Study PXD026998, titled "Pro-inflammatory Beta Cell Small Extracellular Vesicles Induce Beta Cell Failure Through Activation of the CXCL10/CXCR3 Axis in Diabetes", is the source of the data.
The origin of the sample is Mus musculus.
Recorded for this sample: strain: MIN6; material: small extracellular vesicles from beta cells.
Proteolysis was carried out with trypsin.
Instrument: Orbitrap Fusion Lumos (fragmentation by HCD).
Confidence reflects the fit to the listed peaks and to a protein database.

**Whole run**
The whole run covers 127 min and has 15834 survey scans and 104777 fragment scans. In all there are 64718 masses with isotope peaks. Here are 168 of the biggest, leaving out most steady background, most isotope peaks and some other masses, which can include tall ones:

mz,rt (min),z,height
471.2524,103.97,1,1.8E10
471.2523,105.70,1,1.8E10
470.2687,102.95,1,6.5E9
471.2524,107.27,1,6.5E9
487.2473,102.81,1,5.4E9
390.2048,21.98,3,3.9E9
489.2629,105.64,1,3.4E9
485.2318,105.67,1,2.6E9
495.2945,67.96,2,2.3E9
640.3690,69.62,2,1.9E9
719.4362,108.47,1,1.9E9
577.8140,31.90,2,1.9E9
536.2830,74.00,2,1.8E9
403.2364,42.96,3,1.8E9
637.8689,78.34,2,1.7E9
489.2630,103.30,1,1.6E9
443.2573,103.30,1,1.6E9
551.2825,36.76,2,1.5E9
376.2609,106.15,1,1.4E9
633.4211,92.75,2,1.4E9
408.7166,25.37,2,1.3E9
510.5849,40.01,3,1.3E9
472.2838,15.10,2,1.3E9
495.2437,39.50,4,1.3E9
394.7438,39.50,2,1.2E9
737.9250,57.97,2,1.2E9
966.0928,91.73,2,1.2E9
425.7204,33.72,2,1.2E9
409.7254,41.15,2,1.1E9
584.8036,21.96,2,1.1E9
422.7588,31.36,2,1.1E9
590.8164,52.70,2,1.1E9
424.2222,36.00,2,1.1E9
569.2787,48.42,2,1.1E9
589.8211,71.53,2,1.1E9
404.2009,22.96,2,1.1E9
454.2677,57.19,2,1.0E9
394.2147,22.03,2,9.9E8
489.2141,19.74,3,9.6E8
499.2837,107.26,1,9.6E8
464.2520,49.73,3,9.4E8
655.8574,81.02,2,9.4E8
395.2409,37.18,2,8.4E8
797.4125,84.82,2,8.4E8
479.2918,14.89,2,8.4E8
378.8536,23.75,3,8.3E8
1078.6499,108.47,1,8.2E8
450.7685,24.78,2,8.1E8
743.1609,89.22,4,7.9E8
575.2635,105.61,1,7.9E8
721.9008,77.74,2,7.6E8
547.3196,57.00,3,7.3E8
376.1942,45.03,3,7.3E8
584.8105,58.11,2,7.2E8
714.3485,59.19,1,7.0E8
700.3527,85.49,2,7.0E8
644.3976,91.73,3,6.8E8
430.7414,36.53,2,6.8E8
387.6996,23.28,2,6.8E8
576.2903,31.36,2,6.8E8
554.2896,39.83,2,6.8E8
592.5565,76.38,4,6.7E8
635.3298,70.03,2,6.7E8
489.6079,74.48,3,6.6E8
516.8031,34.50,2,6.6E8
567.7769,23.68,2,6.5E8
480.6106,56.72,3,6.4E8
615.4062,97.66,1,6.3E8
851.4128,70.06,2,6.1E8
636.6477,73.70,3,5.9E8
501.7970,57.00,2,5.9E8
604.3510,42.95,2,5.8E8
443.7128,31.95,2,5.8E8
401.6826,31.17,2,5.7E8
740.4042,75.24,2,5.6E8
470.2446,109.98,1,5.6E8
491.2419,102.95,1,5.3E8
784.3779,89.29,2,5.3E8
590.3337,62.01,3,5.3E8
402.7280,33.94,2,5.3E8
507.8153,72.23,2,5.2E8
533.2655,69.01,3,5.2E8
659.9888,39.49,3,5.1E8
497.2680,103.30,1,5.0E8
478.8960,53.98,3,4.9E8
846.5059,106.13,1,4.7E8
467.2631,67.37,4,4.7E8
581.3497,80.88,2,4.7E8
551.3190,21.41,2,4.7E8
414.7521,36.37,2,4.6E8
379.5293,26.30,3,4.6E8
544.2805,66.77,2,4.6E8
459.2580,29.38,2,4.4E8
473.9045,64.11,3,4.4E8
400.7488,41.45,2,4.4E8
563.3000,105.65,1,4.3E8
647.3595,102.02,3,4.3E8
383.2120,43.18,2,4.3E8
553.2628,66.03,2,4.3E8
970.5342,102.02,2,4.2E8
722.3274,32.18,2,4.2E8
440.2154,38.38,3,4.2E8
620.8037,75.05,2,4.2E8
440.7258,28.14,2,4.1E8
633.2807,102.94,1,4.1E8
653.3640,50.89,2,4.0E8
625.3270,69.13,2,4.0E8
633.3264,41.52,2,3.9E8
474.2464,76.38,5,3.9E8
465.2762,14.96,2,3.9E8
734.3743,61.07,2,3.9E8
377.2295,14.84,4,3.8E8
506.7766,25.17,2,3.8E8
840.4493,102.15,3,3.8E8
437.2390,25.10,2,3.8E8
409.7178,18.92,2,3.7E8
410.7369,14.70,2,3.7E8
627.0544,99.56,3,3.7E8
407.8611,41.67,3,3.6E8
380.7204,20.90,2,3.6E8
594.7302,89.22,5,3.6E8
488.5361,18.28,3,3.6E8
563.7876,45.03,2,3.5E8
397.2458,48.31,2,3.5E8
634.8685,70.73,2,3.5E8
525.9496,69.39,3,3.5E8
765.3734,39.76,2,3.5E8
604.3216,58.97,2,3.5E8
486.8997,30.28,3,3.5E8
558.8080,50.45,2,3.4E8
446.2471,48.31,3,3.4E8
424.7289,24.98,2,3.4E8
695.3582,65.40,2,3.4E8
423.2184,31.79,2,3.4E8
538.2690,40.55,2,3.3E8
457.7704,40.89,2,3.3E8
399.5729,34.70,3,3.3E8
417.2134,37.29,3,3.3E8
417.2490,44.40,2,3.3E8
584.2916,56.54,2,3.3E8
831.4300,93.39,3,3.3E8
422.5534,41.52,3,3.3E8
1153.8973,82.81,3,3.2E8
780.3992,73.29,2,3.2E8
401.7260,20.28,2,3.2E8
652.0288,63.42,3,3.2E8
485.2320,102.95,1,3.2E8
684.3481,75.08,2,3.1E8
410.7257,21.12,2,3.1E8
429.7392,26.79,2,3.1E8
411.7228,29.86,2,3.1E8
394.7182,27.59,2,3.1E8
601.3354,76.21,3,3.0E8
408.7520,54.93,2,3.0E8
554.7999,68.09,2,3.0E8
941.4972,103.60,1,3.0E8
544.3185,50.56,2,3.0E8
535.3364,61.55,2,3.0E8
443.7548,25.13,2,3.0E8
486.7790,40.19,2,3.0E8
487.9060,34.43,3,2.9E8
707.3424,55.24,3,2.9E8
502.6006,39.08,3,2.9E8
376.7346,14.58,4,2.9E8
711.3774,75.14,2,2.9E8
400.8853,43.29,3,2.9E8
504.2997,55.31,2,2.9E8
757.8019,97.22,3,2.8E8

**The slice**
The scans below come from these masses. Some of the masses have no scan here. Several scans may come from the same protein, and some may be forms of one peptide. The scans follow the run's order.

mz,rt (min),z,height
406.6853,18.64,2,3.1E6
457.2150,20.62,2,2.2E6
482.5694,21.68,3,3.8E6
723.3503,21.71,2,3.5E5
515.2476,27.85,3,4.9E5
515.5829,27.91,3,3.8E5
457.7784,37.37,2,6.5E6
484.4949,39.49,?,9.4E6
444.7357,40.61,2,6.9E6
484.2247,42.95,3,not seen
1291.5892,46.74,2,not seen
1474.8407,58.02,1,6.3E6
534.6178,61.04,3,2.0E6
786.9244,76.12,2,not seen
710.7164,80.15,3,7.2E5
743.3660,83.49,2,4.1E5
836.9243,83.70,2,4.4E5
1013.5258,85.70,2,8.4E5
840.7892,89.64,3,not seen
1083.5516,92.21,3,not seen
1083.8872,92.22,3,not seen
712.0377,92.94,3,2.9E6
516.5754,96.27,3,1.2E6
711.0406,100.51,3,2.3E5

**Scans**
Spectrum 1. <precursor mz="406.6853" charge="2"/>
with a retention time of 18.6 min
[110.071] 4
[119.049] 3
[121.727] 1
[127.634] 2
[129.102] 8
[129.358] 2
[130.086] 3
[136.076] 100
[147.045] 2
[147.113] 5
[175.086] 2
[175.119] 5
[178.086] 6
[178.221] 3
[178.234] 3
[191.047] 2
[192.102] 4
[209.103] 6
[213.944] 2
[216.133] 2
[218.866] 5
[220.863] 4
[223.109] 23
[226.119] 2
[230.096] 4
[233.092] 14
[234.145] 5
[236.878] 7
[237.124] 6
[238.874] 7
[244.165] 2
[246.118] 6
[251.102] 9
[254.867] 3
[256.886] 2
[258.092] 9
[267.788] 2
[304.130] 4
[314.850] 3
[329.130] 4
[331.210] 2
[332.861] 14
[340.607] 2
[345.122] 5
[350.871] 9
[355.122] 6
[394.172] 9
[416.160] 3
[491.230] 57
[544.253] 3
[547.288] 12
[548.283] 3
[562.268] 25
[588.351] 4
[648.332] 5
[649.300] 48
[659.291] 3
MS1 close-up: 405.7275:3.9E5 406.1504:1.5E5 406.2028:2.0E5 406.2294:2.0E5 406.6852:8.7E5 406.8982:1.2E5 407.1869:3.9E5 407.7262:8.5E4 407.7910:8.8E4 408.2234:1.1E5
Likeliest peptide: YSAPC[+57.0215]SK
Confidence: 0.99
Runners-up: nothing close
Peak annotations: 147.11 y1, 234.15 y2, 394.17 y3, 491.23 y4, 246.12 y4^2, 562.27 y5, 649.30 y6, 251.10 b2, 129.10 y1-18, 130.09 y1-17, 216.13 y2-18, 544.25 y5-18, 233.09 b2-18, 304.13 b3-18, 223.11 a2, 230.10 int(PC[+57.0215]-28), 258.09 int(PC[+57.0215]), 329.13 int(APC[+57.0215]), 345.12 int(PC[+57.0215]S), 416.16 int(SAPC[+57.0215]), 136.08 Imm-Y

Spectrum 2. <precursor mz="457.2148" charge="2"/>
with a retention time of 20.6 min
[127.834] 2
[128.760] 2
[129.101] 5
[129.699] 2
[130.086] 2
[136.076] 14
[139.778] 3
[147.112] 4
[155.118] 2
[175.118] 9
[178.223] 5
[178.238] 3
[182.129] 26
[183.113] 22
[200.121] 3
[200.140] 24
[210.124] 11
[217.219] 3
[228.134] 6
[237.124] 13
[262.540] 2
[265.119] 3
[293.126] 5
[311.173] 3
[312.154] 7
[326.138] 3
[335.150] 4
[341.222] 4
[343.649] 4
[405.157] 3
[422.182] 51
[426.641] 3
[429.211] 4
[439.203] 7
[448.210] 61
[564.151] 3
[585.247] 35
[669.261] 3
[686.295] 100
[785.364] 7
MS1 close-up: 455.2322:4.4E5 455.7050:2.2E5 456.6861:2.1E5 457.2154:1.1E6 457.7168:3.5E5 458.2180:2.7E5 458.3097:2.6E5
Likeliest peptide: NLTYSC[+57.0215]R
Confidence: 0.98
Runners-up: nothing close
From: Nuclear receptor subfamily 2 group C member 2 (Nr2c2, P49117)
Peak annotations: 175.12 y1, 335.15 y2, 422.18 y3, 585.25 y4, 293.13 y4^2, 686.30 y5, 343.65 y5^2, 228.13 b2, 405.16 y3-17, 669.26 y5-17, 210.12 b2-18, 311.17 b3-18, 312.15 b3-17, 200.14 a2, 448.21 p-18^2, 237.12 int(TY-28), 265.12 int(TY), 136.08 Imm-Y

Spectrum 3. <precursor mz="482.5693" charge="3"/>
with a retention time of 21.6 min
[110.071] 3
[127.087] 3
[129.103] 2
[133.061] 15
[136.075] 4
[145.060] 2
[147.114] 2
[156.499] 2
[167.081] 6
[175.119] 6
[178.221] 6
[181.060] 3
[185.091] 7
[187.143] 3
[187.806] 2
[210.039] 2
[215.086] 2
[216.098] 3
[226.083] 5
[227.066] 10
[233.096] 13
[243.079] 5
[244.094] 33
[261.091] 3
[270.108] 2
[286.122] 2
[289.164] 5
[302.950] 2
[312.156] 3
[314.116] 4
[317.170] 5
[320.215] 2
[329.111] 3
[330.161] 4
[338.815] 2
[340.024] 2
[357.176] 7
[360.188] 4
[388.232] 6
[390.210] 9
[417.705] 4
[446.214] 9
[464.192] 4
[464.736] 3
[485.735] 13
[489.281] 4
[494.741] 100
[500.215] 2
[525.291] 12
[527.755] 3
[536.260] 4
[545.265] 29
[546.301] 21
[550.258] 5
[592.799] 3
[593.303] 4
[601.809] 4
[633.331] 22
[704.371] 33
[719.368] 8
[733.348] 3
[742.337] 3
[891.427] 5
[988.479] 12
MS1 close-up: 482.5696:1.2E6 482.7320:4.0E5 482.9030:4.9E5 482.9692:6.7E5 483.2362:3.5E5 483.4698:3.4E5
Likeliest peptide: DQLTPGDGHHVNR
Confidence: 0.99
Runners-up: nothing close
From: Heat shock 70 kDa protein 13 (Hspa13, Q8BM72)
Peak annotations: 175.12 y1, 289.16 y2, 388.23 y3, 525.29 y4, 719.37 y6, 360.19 y6^2, 417.71 y7^2, 891.43 y8, 446.21 y8^2, 988.48 y9, 494.74 y9^2, 545.27 y10^2, 601.81 y11^2, 244.09 b2, 357.18 b3, 485.74 y9-18^2, 536.26 y10-18^2, 592.80 y11-18^2, 593.30 y11-17^2, 226.08 b2-18, 227.07 b2-17, 216.10 a2, 270.11 int(PGD), 464.19 int(PGDGH), 110.07 Imm-H

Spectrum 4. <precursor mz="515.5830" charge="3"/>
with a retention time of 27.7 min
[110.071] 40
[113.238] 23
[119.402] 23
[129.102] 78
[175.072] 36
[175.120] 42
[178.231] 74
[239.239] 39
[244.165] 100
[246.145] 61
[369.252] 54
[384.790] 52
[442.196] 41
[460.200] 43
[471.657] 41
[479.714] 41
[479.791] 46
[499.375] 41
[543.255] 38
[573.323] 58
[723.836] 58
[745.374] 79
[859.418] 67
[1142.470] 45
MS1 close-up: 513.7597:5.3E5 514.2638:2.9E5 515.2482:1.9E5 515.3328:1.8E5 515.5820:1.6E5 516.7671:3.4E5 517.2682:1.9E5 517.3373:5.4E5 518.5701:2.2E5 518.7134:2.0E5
Likeliest peptide: DSKEPQNGDSELPK via the M+1 peak
Confidence: 0.90
Runners-up: nothing close
From: Heat shock 70 kDa protein 13 (Hspa13, Q8BM72)
Peak annotations: 244.17 y2, 573.32 y5, 745.37 y7, 859.42 y8, 460.20 b4, 129.10 y1-18, 442.20 b4-18, 175.07 a2

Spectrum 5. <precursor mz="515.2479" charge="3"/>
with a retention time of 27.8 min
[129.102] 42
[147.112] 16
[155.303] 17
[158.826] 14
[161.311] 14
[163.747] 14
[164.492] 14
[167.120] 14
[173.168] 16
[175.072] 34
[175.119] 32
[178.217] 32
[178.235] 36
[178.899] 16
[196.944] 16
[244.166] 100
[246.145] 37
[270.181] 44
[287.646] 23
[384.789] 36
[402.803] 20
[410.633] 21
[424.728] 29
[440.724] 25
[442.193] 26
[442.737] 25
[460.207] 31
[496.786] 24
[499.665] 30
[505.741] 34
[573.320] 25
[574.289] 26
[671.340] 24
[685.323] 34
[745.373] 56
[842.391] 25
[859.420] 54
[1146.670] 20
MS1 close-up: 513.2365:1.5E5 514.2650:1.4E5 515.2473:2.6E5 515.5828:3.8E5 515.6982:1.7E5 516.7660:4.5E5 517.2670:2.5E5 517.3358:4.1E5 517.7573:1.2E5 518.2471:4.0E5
Likeliest peptide: DSKEPQNGDSELPK
Confidence: 0.99
Runners-up: nothing close
From: Heat shock 70 kDa protein 13 (Hspa13, Q8BM72)
Peak annotations: 147.11 y1, 244.17 y2, 573.32 y5, 745.37 y7, 859.42 y8, 671.34 y12^2, 460.21 b4, 685.32 b6, 129.10 y1-18, 842.39 y8-17, 442.19 b4-18, 175.07 a2

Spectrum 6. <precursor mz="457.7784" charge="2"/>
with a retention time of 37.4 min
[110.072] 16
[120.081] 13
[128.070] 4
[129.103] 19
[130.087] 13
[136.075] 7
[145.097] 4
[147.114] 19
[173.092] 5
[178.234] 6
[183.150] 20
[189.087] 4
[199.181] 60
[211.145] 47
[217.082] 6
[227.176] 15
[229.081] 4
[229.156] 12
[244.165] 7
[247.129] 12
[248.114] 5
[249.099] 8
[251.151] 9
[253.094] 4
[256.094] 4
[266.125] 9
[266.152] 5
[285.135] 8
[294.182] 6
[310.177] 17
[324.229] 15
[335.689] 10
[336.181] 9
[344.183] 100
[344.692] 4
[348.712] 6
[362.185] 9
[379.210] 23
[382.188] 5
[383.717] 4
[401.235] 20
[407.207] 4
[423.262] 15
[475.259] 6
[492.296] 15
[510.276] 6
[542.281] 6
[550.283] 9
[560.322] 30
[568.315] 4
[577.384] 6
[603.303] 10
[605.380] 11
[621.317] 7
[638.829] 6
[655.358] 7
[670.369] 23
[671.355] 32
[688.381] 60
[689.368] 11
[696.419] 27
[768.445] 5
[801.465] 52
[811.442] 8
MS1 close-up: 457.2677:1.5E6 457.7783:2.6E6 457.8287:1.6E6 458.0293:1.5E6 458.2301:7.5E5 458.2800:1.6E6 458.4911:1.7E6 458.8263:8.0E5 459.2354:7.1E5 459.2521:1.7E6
Likeliest peptide: LLQHLYK
Confidence: 0.99
Runners-up: nothing close
From: Heat shock 70 kDa protein 13 (Hspa13, Q8BM72)
Peak annotations: 147.11 y1, 310.18 y2, 423.26 y3, 560.32 y4, 688.38 y5, 344.69 y5^2, 801.47 y6, 401.24 y6^2, 227.18 b2, 492.30 b4, 605.38 b5, 768.45 b6, 129.10 y1-18, 130.09 y1-17, 671.36 y5-17, 336.18 y5-17^2, 199.18 a2, 577.38 a5, 251.15 int(HL), 266.13 int(QH), 379.21 int(LQH), 110.07 Imm-H, 136.08 Imm-Y
Likely also present: HFPPAAATDTAADAHDPARPGAK (5+, m/z 457.83): 285.14 b2, 382.19 b3, 550.28 b5, 621.32 b6, 696.42 y7, 811.44 y8

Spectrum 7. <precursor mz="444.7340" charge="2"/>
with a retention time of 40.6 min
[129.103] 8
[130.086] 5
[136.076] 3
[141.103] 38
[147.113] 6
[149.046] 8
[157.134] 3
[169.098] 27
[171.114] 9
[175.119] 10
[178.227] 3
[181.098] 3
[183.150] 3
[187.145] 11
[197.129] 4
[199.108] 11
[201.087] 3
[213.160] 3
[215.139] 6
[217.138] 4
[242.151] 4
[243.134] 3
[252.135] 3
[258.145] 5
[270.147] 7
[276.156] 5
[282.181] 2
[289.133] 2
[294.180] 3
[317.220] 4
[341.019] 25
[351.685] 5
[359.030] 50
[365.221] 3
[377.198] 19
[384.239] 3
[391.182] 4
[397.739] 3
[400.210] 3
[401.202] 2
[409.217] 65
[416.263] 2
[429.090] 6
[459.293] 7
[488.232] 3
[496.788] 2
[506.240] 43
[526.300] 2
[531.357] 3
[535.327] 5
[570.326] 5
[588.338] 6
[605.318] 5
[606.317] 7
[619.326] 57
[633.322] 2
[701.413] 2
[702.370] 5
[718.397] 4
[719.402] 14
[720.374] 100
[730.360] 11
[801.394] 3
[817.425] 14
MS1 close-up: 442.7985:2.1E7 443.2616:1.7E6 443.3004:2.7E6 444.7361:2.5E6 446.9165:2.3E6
Likeliest peptide: APTLEAMR
Confidence: 0.99
Runners-up: nothing close
From: Mitogen-activated protein kinase 3 (Mapk3, Q63844)
Peak annotations: 175.12 y1, 377.20 y3, 506.24 y4, 619.33 y5, 720.37 y6, 817.43 y7, 409.22 y7^2, 169.10 b2, 270.15 b3, 289.13 y2-17, 488.23 y4-18, 702.37 y6-18, 351.69 y6-18^2, 400.21 y7-18^2, 252.14 b3-18, 365.22 b4-18, 141.10 a2, 242.15 a3, 171.11 int(PT-28), 181.10 int(PT-18), 187.15 int(TL-28), 197.13 int(TL-18), 199.11 int(PT), 201.09 int(EA), 215.14 int(TL), 243.13 int(LE)

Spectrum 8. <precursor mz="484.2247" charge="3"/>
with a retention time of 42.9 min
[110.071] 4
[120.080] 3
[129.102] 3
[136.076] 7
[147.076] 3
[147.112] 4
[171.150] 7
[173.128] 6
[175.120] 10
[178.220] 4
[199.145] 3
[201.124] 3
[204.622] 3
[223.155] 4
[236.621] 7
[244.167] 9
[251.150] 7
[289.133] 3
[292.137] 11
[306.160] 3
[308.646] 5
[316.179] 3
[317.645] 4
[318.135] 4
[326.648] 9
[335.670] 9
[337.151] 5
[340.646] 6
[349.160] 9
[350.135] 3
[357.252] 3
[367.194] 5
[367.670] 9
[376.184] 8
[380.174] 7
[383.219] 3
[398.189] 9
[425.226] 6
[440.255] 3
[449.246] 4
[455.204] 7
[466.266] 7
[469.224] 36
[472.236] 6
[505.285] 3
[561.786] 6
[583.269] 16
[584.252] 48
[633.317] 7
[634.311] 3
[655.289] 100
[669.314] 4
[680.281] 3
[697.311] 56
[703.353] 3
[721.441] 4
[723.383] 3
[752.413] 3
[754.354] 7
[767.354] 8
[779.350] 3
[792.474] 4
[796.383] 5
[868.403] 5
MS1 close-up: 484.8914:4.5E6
Likeliest peptide: HIM[+15.9949]GQNVADYMR
Confidence: 0.99
Runners-up: nothing close
From: Large ribosomal subunit protein uL18 (Rpl5, P47962)
Peak annotations: 175.12 y1, 306.16 y2, 469.22 y3, 584.25 y4, 655.29 y5, 754.35 y6, 868.40 y7, 251.15 b2, 398.19 b3, 455.20 b4, 583.27 b5, 292.14 b5^2, 697.31 b6, 349.16 b6^2, 796.38 b7, 289.13 y2-17, 380.17 b3-18, 633.32 b6-64, 680.28 b6-17, 340.65 b6-17^2, 779.35 b7-17, 223.16 a2, 669.31 a6, 350.14 int(ADY), 110.07 Imm-H, 136.08 Imm-Y

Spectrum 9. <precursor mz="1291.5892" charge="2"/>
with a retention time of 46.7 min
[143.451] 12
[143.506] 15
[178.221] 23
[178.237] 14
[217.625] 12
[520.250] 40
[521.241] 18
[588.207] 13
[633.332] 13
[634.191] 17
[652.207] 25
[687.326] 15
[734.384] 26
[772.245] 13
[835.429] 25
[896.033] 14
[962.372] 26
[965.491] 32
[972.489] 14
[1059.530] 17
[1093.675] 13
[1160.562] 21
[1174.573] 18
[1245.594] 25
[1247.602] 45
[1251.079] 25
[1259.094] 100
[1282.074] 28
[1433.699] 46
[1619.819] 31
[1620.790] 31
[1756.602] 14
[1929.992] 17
Likeliest peptide: none found

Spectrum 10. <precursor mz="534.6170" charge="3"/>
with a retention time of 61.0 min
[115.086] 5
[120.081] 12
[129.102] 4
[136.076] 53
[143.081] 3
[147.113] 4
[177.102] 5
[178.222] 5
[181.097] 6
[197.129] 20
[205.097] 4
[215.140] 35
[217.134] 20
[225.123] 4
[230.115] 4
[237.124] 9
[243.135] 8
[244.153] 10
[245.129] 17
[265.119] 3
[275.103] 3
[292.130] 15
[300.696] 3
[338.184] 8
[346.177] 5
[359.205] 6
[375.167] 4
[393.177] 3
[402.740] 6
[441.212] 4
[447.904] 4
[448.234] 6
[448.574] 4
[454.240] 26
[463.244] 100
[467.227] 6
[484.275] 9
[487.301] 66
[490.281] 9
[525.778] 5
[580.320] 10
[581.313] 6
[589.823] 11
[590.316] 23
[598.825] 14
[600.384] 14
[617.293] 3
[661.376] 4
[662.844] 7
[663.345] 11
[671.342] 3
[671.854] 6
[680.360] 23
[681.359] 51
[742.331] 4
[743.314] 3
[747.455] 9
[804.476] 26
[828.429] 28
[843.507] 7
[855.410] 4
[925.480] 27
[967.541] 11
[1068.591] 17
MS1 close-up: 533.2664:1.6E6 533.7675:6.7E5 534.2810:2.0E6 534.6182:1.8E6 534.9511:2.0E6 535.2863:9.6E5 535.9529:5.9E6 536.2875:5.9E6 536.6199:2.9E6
Likeliest peptide: EIYQTYGFLPSRK
Confidence: 0.99
Runners-up: nothing close
From: Heat shock 70 kDa protein 13 (Hspa13, Q8BM72)
Peak annotations: 147.11 y1, 487.30 y4, 244.15 y4^2, 600.38 y5, 300.70 y5^2, 747.46 y6, 804.48 y7, 402.74 y7^2, 967.54 y8, 484.28 y8^2, 1068.59 y9, 598.83 y10^2, 680.36 y11^2, 243.14 b2, 129.10 y1-18, 589.82 y10-18^2, 590.32 y10-17^2, 671.85 y11-17^2, 225.12 b2-18, 617.29 b5-18, 215.14 a2, 177.10 int(GF-28), 205.10 int(GF), 230.12 int(QT), 237.12 int(TY-28), 265.12 int(TY), 292.13 int(YQ), 375.17 int(YQT-18), 393.18 int(YQT), 120.08 Imm-F, 136.08 Imm-Y

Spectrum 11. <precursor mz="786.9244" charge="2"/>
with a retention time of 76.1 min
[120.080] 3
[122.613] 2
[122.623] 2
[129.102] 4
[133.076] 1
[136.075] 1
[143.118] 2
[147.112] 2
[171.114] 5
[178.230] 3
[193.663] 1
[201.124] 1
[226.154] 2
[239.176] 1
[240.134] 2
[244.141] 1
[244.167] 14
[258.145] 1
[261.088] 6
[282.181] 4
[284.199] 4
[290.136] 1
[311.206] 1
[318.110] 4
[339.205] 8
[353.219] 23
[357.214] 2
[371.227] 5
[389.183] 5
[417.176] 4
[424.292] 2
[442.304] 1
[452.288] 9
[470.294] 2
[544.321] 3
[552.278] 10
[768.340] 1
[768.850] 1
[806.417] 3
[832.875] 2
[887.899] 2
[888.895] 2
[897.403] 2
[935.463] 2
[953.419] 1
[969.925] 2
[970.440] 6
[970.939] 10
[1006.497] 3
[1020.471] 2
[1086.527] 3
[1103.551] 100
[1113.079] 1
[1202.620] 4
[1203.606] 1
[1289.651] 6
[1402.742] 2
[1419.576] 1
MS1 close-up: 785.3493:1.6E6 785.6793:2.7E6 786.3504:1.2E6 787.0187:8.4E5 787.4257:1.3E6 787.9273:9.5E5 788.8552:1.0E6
Likeliest peptide: AVISVPAEFDLQQR
Confidence: 0.99
Runners-up: nothing close
From: Heat shock 70 kDa protein 13 (Hspa13, Q8BM72)
Peak annotations: 544.32 y4, 806.42 y6, 935.46 y7, 1006.50 y8, 1103.55 y9, 552.28 y9^2, 1202.62 y10, 1289.65 y11, 1402.74 y12, 171.11 b2, 284.20 b3, 371.23 b4, 470.29 b5, 1086.53 y9-17, 353.22 b4-18, 452.29 b5-18, 143.12 a2, 442.30 a5, 201.12 int(IS), 120.08 Imm-F

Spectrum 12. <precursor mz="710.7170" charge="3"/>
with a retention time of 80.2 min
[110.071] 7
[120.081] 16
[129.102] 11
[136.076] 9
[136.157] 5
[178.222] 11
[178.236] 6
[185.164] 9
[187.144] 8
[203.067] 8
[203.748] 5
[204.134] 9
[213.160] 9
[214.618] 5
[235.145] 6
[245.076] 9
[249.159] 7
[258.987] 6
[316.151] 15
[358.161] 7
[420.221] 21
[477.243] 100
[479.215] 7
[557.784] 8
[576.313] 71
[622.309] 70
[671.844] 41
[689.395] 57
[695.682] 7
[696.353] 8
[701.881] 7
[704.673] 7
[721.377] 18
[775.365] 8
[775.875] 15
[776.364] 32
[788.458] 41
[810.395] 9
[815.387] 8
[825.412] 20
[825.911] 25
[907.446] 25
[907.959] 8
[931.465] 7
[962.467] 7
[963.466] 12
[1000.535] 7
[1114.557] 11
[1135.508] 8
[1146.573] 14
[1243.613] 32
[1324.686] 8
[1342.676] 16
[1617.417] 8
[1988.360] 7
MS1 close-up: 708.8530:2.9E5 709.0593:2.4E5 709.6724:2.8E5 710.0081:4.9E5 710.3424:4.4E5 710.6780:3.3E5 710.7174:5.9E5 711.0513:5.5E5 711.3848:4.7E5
Likeliest peptide: EGLLDKTEIDEVVLVGGSTR
Confidence: 0.90
Runners-up: nothing close
From: Heat shock 70 kDa protein 13 (Hspa13, Q8BM72)
Peak annotations: 420.22 y4, 477.24 y5, 576.31 y6, 689.40 y7, 788.46 y8, 1114.56 b10, 557.78 b10^2, 1243.61 b11, 622.31 b11^2, 1342.68 b12, 671.84 b12^2, 721.38 b13^2, 1324.69 b12-18, 185.16 int(VL-28), 213.16 int(VL), 245.08 int(DE), 358.16 int(EID)

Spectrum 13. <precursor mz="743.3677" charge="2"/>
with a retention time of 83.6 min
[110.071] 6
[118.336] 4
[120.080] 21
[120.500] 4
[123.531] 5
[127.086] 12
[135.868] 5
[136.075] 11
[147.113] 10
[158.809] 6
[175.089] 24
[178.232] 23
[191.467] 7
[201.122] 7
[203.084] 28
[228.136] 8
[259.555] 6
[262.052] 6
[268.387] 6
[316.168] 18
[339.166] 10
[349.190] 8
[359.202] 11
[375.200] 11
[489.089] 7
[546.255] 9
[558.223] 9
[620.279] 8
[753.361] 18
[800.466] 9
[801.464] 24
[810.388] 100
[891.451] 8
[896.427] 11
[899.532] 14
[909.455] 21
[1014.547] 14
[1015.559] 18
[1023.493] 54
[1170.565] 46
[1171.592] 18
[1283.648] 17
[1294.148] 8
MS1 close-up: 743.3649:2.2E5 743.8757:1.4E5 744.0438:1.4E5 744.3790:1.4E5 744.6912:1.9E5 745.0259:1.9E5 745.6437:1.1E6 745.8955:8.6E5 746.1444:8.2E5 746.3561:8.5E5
Likeliest peptide: AMLFNVGFQEAMK
Confidence: 0.99
Runners-up: nothing close
From: Beta-1,4-galactosyltransferase 5 (B4galt5, Q9JMK0)
Peak annotations: 147.11 y1, 349.19 y3, 753.36 y6, 810.39 y7, 909.46 y8, 1023.49 y9, 1170.57 y10, 1283.65 y11, 203.08 b2, 316.17 b3, 891.45 y8-18, 175.09 a2, 375.20 int(LFN), 120.08 Imm-F

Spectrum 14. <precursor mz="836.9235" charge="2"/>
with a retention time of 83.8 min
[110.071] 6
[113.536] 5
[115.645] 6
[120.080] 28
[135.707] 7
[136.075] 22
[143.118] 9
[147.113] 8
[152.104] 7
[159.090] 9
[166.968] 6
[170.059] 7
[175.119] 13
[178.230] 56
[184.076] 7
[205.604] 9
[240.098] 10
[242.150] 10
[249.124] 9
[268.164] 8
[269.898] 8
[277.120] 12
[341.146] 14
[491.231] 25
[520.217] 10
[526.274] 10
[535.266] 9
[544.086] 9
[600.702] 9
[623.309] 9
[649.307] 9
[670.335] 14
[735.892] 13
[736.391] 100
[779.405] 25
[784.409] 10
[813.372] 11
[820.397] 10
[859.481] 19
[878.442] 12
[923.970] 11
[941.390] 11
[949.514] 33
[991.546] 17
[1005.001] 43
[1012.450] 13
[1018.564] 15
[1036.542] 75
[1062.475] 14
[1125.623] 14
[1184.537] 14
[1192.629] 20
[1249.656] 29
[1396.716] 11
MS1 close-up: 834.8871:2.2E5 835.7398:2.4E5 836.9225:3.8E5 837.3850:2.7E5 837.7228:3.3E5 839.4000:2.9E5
Likeliest peptide: EFFGGVSGLTVEQFR
Confidence: 0.99
Runners-up: nothing close
From: Beta-1,4-galactosyltransferase 5 (B4galt5, Q9JMK0) (or a close relative)
Peak annotations: 175.12 y1, 779.41 y6, 949.51 y8, 1036.54 y9, 1192.63 y11, 1249.66 y12, 1396.72 y13, 277.12 b2, 520.22 b5-18, 249.12 a2, 120.08 Imm-F

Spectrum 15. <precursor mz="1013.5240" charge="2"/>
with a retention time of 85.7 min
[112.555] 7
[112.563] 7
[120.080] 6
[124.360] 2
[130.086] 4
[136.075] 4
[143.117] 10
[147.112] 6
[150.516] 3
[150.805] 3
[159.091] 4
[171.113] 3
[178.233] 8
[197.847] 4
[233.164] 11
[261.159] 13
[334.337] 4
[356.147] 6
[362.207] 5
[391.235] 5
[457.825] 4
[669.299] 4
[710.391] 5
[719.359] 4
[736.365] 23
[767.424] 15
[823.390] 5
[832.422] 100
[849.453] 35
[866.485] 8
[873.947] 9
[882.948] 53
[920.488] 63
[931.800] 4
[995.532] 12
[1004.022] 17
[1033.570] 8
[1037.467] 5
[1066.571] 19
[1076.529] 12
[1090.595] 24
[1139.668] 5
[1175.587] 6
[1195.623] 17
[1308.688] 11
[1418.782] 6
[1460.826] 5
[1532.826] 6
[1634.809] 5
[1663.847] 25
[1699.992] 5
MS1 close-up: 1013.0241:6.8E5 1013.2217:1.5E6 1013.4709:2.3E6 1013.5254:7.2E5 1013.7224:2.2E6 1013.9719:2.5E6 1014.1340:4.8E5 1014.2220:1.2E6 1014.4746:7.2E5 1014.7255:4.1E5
Likeliest peptide: IFTPEELEAEVGRYPFK via the M+1 peak
Confidence: 0.99
Runners-up: nothing close
From: Heat shock 70 kDa protein 13 (Hspa13, Q8BM72)
Peak annotations: 147.11 y1, 391.24 y3, 710.39 y5, 767.42 y6, 866.49 y7, 995.53 y8, 1066.57 y9, 1195.62 y10, 1308.69 y11, 719.36 y12^2, 1663.85 y14, 832.42 y14^2, 882.95 y15^2, 261.16 b2, 362.21 b3, 736.37 b13^2, 1634.81 b14, 130.09 y1-17, 849.45 y7-17, 873.95 y15-18^2, 233.16 a2, 1004.02 p-18^2, 356.15 int(PEE), 120.08 Imm-F, 136.08 Imm-Y

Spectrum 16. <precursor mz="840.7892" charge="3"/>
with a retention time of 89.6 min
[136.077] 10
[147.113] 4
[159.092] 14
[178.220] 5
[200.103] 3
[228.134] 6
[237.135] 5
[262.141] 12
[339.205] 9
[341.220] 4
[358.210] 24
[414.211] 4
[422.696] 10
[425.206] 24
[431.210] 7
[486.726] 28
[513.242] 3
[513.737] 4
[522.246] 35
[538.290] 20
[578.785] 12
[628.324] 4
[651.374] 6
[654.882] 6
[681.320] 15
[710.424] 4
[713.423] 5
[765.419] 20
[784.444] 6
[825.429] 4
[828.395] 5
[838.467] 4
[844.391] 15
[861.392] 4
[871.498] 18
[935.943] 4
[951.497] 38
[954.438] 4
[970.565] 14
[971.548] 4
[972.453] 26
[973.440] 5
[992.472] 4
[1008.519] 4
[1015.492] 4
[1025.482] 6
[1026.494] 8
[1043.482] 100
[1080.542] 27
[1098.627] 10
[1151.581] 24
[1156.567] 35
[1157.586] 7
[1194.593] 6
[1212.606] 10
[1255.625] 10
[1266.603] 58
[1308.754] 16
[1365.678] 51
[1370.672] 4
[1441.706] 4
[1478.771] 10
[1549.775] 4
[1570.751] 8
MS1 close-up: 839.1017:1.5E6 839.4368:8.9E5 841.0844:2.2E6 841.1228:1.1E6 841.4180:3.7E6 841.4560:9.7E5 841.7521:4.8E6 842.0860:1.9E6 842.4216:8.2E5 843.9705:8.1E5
Likeliest peptide: GVAIQAGIDGGSWPLQVSALEIPNK
Confidence: 0.90
Runners-up: nothing close
From: Heat shock 70 kDa protein 13 (Hspa13, Q8BM72)
Peak annotations: 147.11 y1, 358.21 y3, 713.42 y6, 784.44 y7, 871.50 y8, 970.57 y9, 1098.63 y10, 1308.75 y12, 654.88 y12^2, 228.13 b3, 341.22 b4, 710.42 b8, 1212.61 b13, 1008.52 b12-18, 1194.59 b13-18, 159.09 Imm-W

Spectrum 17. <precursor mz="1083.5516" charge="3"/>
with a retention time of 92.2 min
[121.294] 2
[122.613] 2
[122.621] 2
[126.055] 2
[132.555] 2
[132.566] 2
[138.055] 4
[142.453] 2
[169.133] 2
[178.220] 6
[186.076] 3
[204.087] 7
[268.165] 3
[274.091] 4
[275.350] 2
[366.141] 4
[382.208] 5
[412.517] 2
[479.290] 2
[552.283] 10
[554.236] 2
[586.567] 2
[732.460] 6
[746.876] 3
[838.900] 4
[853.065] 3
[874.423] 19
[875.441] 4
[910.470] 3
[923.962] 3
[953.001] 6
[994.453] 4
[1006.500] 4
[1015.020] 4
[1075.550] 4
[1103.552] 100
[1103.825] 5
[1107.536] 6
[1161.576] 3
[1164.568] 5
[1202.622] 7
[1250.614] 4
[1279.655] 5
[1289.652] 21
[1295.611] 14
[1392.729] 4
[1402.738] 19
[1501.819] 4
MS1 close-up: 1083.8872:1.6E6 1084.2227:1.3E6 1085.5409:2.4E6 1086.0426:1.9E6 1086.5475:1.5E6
Compared with scan 11, this peptide measures about 1675.80 Da heavier. The peaks in common include scan 11's y8, y9, y9^2, y10, y11 and y12.
Likeliest peptide: LKEMAEEYLGMPVANAVISVPAEFDLQQR
Confidence: 0.90
Runners-up: nothing close
From: Heat shock 70 kDa protein 13 (Hspa13, Q8BM72)
Peak annotations: 1006.50 y8, 1103.55 y9, 552.28 y9^2, 1202.62 y10, 1289.65 y11, 1402.74 y12, 1501.82 y13, 994.45 b8, 1107.54 b9, 1164.57 b10, 1295.61 b11, 838.90 b15^2, 874.42 b16^2, 923.96 b17^2, 1015.02 b19-18^2, 268.17 int(PVA), 382.21 int(PVAN)

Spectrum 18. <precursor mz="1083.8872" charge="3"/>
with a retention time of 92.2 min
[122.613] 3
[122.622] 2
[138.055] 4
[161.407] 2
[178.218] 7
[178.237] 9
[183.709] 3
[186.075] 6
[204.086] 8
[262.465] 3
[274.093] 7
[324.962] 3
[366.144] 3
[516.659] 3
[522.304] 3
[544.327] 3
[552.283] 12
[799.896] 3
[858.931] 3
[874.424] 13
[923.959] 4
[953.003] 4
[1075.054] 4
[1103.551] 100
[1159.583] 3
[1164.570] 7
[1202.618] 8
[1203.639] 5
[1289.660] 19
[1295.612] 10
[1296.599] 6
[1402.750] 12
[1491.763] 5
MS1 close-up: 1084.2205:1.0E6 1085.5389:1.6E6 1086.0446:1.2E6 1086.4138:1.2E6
Likeliest peptide: LKEMAEEYLGMPVANAVISVPAEFDLQQR via the M+1 peak
Confidence: 0.90
Runners-up: nothing close
From: Heat shock 70 kDa protein 13 (Hspa13, Q8BM72)
Peak annotations: 544.33 y4, 1103.55 y9, 552.28 y9^2, 1202.62 y10, 1289.66 y11, 1402.75 y12, 1164.57 b10, 1295.61 b11, 1491.76 b13, 874.42 b16^2, 923.96 b17^2

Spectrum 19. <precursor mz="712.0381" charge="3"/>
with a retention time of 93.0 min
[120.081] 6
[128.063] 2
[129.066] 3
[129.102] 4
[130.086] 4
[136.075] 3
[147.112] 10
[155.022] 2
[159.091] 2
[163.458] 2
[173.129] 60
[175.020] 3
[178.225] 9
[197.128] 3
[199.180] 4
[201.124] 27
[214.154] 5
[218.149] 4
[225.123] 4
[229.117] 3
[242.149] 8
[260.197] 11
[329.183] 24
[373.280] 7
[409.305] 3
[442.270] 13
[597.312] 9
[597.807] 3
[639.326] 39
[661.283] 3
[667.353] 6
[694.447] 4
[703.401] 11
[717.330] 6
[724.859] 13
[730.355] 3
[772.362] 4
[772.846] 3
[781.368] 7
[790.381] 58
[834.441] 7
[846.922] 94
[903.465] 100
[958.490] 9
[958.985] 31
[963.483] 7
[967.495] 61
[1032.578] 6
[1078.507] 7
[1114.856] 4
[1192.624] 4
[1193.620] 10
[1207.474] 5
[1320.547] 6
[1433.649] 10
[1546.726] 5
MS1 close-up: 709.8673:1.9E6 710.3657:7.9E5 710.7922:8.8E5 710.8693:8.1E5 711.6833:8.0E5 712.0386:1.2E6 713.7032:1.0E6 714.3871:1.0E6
Likeliest peptide: SLQLLMDRVDEMSQDIIK
Confidence: 0.99
Runners-up: nothing close
From: Eukaryotic translation initiation factor 3 subunit H (Eif3h, Q91WK2)
Peak annotations: 147.11 y1, 260.20 y2, 373.28 y3, 703.40 y6, 834.44 y7, 963.48 y8, 1078.51 y9, 667.35 y11^2, 724.86 y12^2, 790.38 y13^2, 846.92 y14^2, 903.47 y15^2, 967.50 y16^2, 201.12 b2, 329.18 b3, 442.27 b4, 129.10 y1-18, 130.09 y1-17, 781.37 y13-18^2, 958.49 y16-18^2, 958.99 y16-17^2, 173.13 a2, 214.15 int(LQ-28), 229.12 int(DI), 242.15 int(LQ)

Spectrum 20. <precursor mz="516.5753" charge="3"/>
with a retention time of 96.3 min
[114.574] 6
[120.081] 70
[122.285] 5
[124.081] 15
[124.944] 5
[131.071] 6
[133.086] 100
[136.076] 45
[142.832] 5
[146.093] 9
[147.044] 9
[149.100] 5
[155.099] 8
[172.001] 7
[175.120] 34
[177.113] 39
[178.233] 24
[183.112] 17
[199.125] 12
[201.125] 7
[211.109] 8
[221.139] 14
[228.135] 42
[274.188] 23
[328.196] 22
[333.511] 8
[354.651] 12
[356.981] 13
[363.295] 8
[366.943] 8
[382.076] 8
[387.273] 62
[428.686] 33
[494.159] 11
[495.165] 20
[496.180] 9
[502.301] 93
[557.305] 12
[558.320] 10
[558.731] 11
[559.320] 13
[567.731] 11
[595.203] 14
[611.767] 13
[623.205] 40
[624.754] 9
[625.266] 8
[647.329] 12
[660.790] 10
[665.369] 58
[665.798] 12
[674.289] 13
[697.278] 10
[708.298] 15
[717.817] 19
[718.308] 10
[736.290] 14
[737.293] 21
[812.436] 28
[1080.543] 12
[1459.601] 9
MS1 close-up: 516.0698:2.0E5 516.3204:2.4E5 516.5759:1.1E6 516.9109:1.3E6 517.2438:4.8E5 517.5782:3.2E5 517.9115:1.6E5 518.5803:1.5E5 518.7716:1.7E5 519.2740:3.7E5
Likeliest peptide: INVNEIFYDLVR with an iron(III) ion in place of three protons (+52.911 Da) (unlocalised)
Confidence: 0.90
Runners-up: nothing close
From: Ras-related protein Rap-1b (Rap1b, Q99JI6) (or a close relative)
Peak annotations: 175.12 y1, 274.19 y2, 387.27 y3, 502.30 y4, 665.37 y5, 812.44 y6, 660.79 y10^2, 717.82 y11^2, 228.14 b2, 623.21 b5, 736.29 b6, 211.11 b2-17, 595.20 a5, 120.08 Imm-F, 136.08 Imm-Y

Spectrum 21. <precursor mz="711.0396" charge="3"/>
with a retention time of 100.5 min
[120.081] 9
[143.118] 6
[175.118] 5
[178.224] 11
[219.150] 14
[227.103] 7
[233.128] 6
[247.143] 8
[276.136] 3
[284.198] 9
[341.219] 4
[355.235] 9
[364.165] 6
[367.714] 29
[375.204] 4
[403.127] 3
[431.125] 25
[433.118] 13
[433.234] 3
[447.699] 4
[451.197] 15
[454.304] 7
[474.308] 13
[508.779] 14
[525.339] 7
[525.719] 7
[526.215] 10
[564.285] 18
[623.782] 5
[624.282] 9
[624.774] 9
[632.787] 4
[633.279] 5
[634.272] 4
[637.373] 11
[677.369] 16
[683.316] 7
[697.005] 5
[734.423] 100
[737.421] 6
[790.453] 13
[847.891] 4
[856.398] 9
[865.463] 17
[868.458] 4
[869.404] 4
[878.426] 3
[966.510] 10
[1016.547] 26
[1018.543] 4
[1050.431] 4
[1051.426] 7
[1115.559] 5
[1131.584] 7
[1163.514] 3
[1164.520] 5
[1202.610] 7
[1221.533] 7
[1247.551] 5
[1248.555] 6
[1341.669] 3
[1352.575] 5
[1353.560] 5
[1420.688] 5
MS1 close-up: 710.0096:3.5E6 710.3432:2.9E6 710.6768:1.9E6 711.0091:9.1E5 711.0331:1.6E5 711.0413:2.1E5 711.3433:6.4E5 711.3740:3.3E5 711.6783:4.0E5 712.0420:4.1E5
Likeliest peptide: GILAVAWSMADPELLLSC[+57.0215]GK
Confidence: 0.99
Runners-up: nothing close
From: Protein transport protein Sec31A (Sec31a, Q3UPL0)
Peak annotations: 364.17 y3, 451.20 y4, 564.29 y5, 677.37 y6, 790.45 y7, 1016.55 y9, 508.78 y9^2, 1131.58 y10, 1202.61 y11, 1420.69 y13, 284.20 b3, 355.24 b4, 454.30 b5, 525.34 b6, 1115.56 b11, 1341.67 b13, 143.12 a2

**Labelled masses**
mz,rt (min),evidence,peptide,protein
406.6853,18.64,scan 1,YSAPC[+57.0215]SK,-
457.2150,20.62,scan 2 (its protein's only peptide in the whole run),NLTYSC[+57.0215]R,Nr2c2 (rests on one peptide)
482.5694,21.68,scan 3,DQLTPGDGHHVNR,Hspa13
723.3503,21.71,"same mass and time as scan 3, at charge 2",DQLTPGDGHHVNR,Hspa13
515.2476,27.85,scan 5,DSKEPQNGDSELPK,Hspa13
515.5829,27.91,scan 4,DSKEPQNGDSELPK via the M+1 peak,Hspa13
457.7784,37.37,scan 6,LLQHLYK,Hspa13
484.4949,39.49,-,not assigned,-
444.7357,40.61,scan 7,APTLEAMR,Mapk3
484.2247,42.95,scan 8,HIM[+15.9949]GQNVADYMR,Rpl5
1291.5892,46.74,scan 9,not assigned,-
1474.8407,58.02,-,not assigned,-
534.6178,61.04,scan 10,EIYQTYGFLPSRK,Hspa13
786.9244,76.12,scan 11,AVISVPAEFDLQQR,Hspa13
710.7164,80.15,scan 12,EGLLDKTEIDEVVLVGGSTR,Hspa13
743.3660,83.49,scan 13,AMLFNVGFQEAMK,B4galt5
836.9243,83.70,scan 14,EFFGGVSGLTVEQFR,B4galt5 (or a close relative)
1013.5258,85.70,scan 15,IFTPEELEAEVGRYPFK via the M+1 peak,Hspa13
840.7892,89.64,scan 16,GVAIQAGIDGGSWPLQVSALEIPNK,Hspa13
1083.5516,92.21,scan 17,LKEMAEEYLGMPVANAVISVPAEFDLQQR,Hspa13
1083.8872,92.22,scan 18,LKEMAEEYLGMPVANAVISVPAEFDLQQR via the M+1 peak,Hspa13
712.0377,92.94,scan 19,SLQLLMDRVDEMSQDIIK,Eif3h
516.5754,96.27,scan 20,INVNEIFYDLVR with an iron(III) ion in place of three protons (+52.911 Da) (unlocalised),Rap1b (or a close relative)
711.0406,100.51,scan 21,GILAVAWSMADPELLLSC[+57.0215]GK,Sec31a

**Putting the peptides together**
- Scans 3, 4, 5, 6, 10, 11, 12, 15, 16, 17 and 18: 9 peptides of Heat shock 70 kDa protein 13 (Hspa13, Q8BM72). These scans cover residues 106-122, 155-183, 263-282, 317-343, 391-410 and 439-463 of its 471 residues.
- Scans 13 and 14: 2 peptides of Beta-1,4-galactosyltransferase 5 (B4galt5, Q9JMK0). These scans cover residues 211-223 and 270-284 of its 388 residues. 1 of the peptides could also come from a close relative.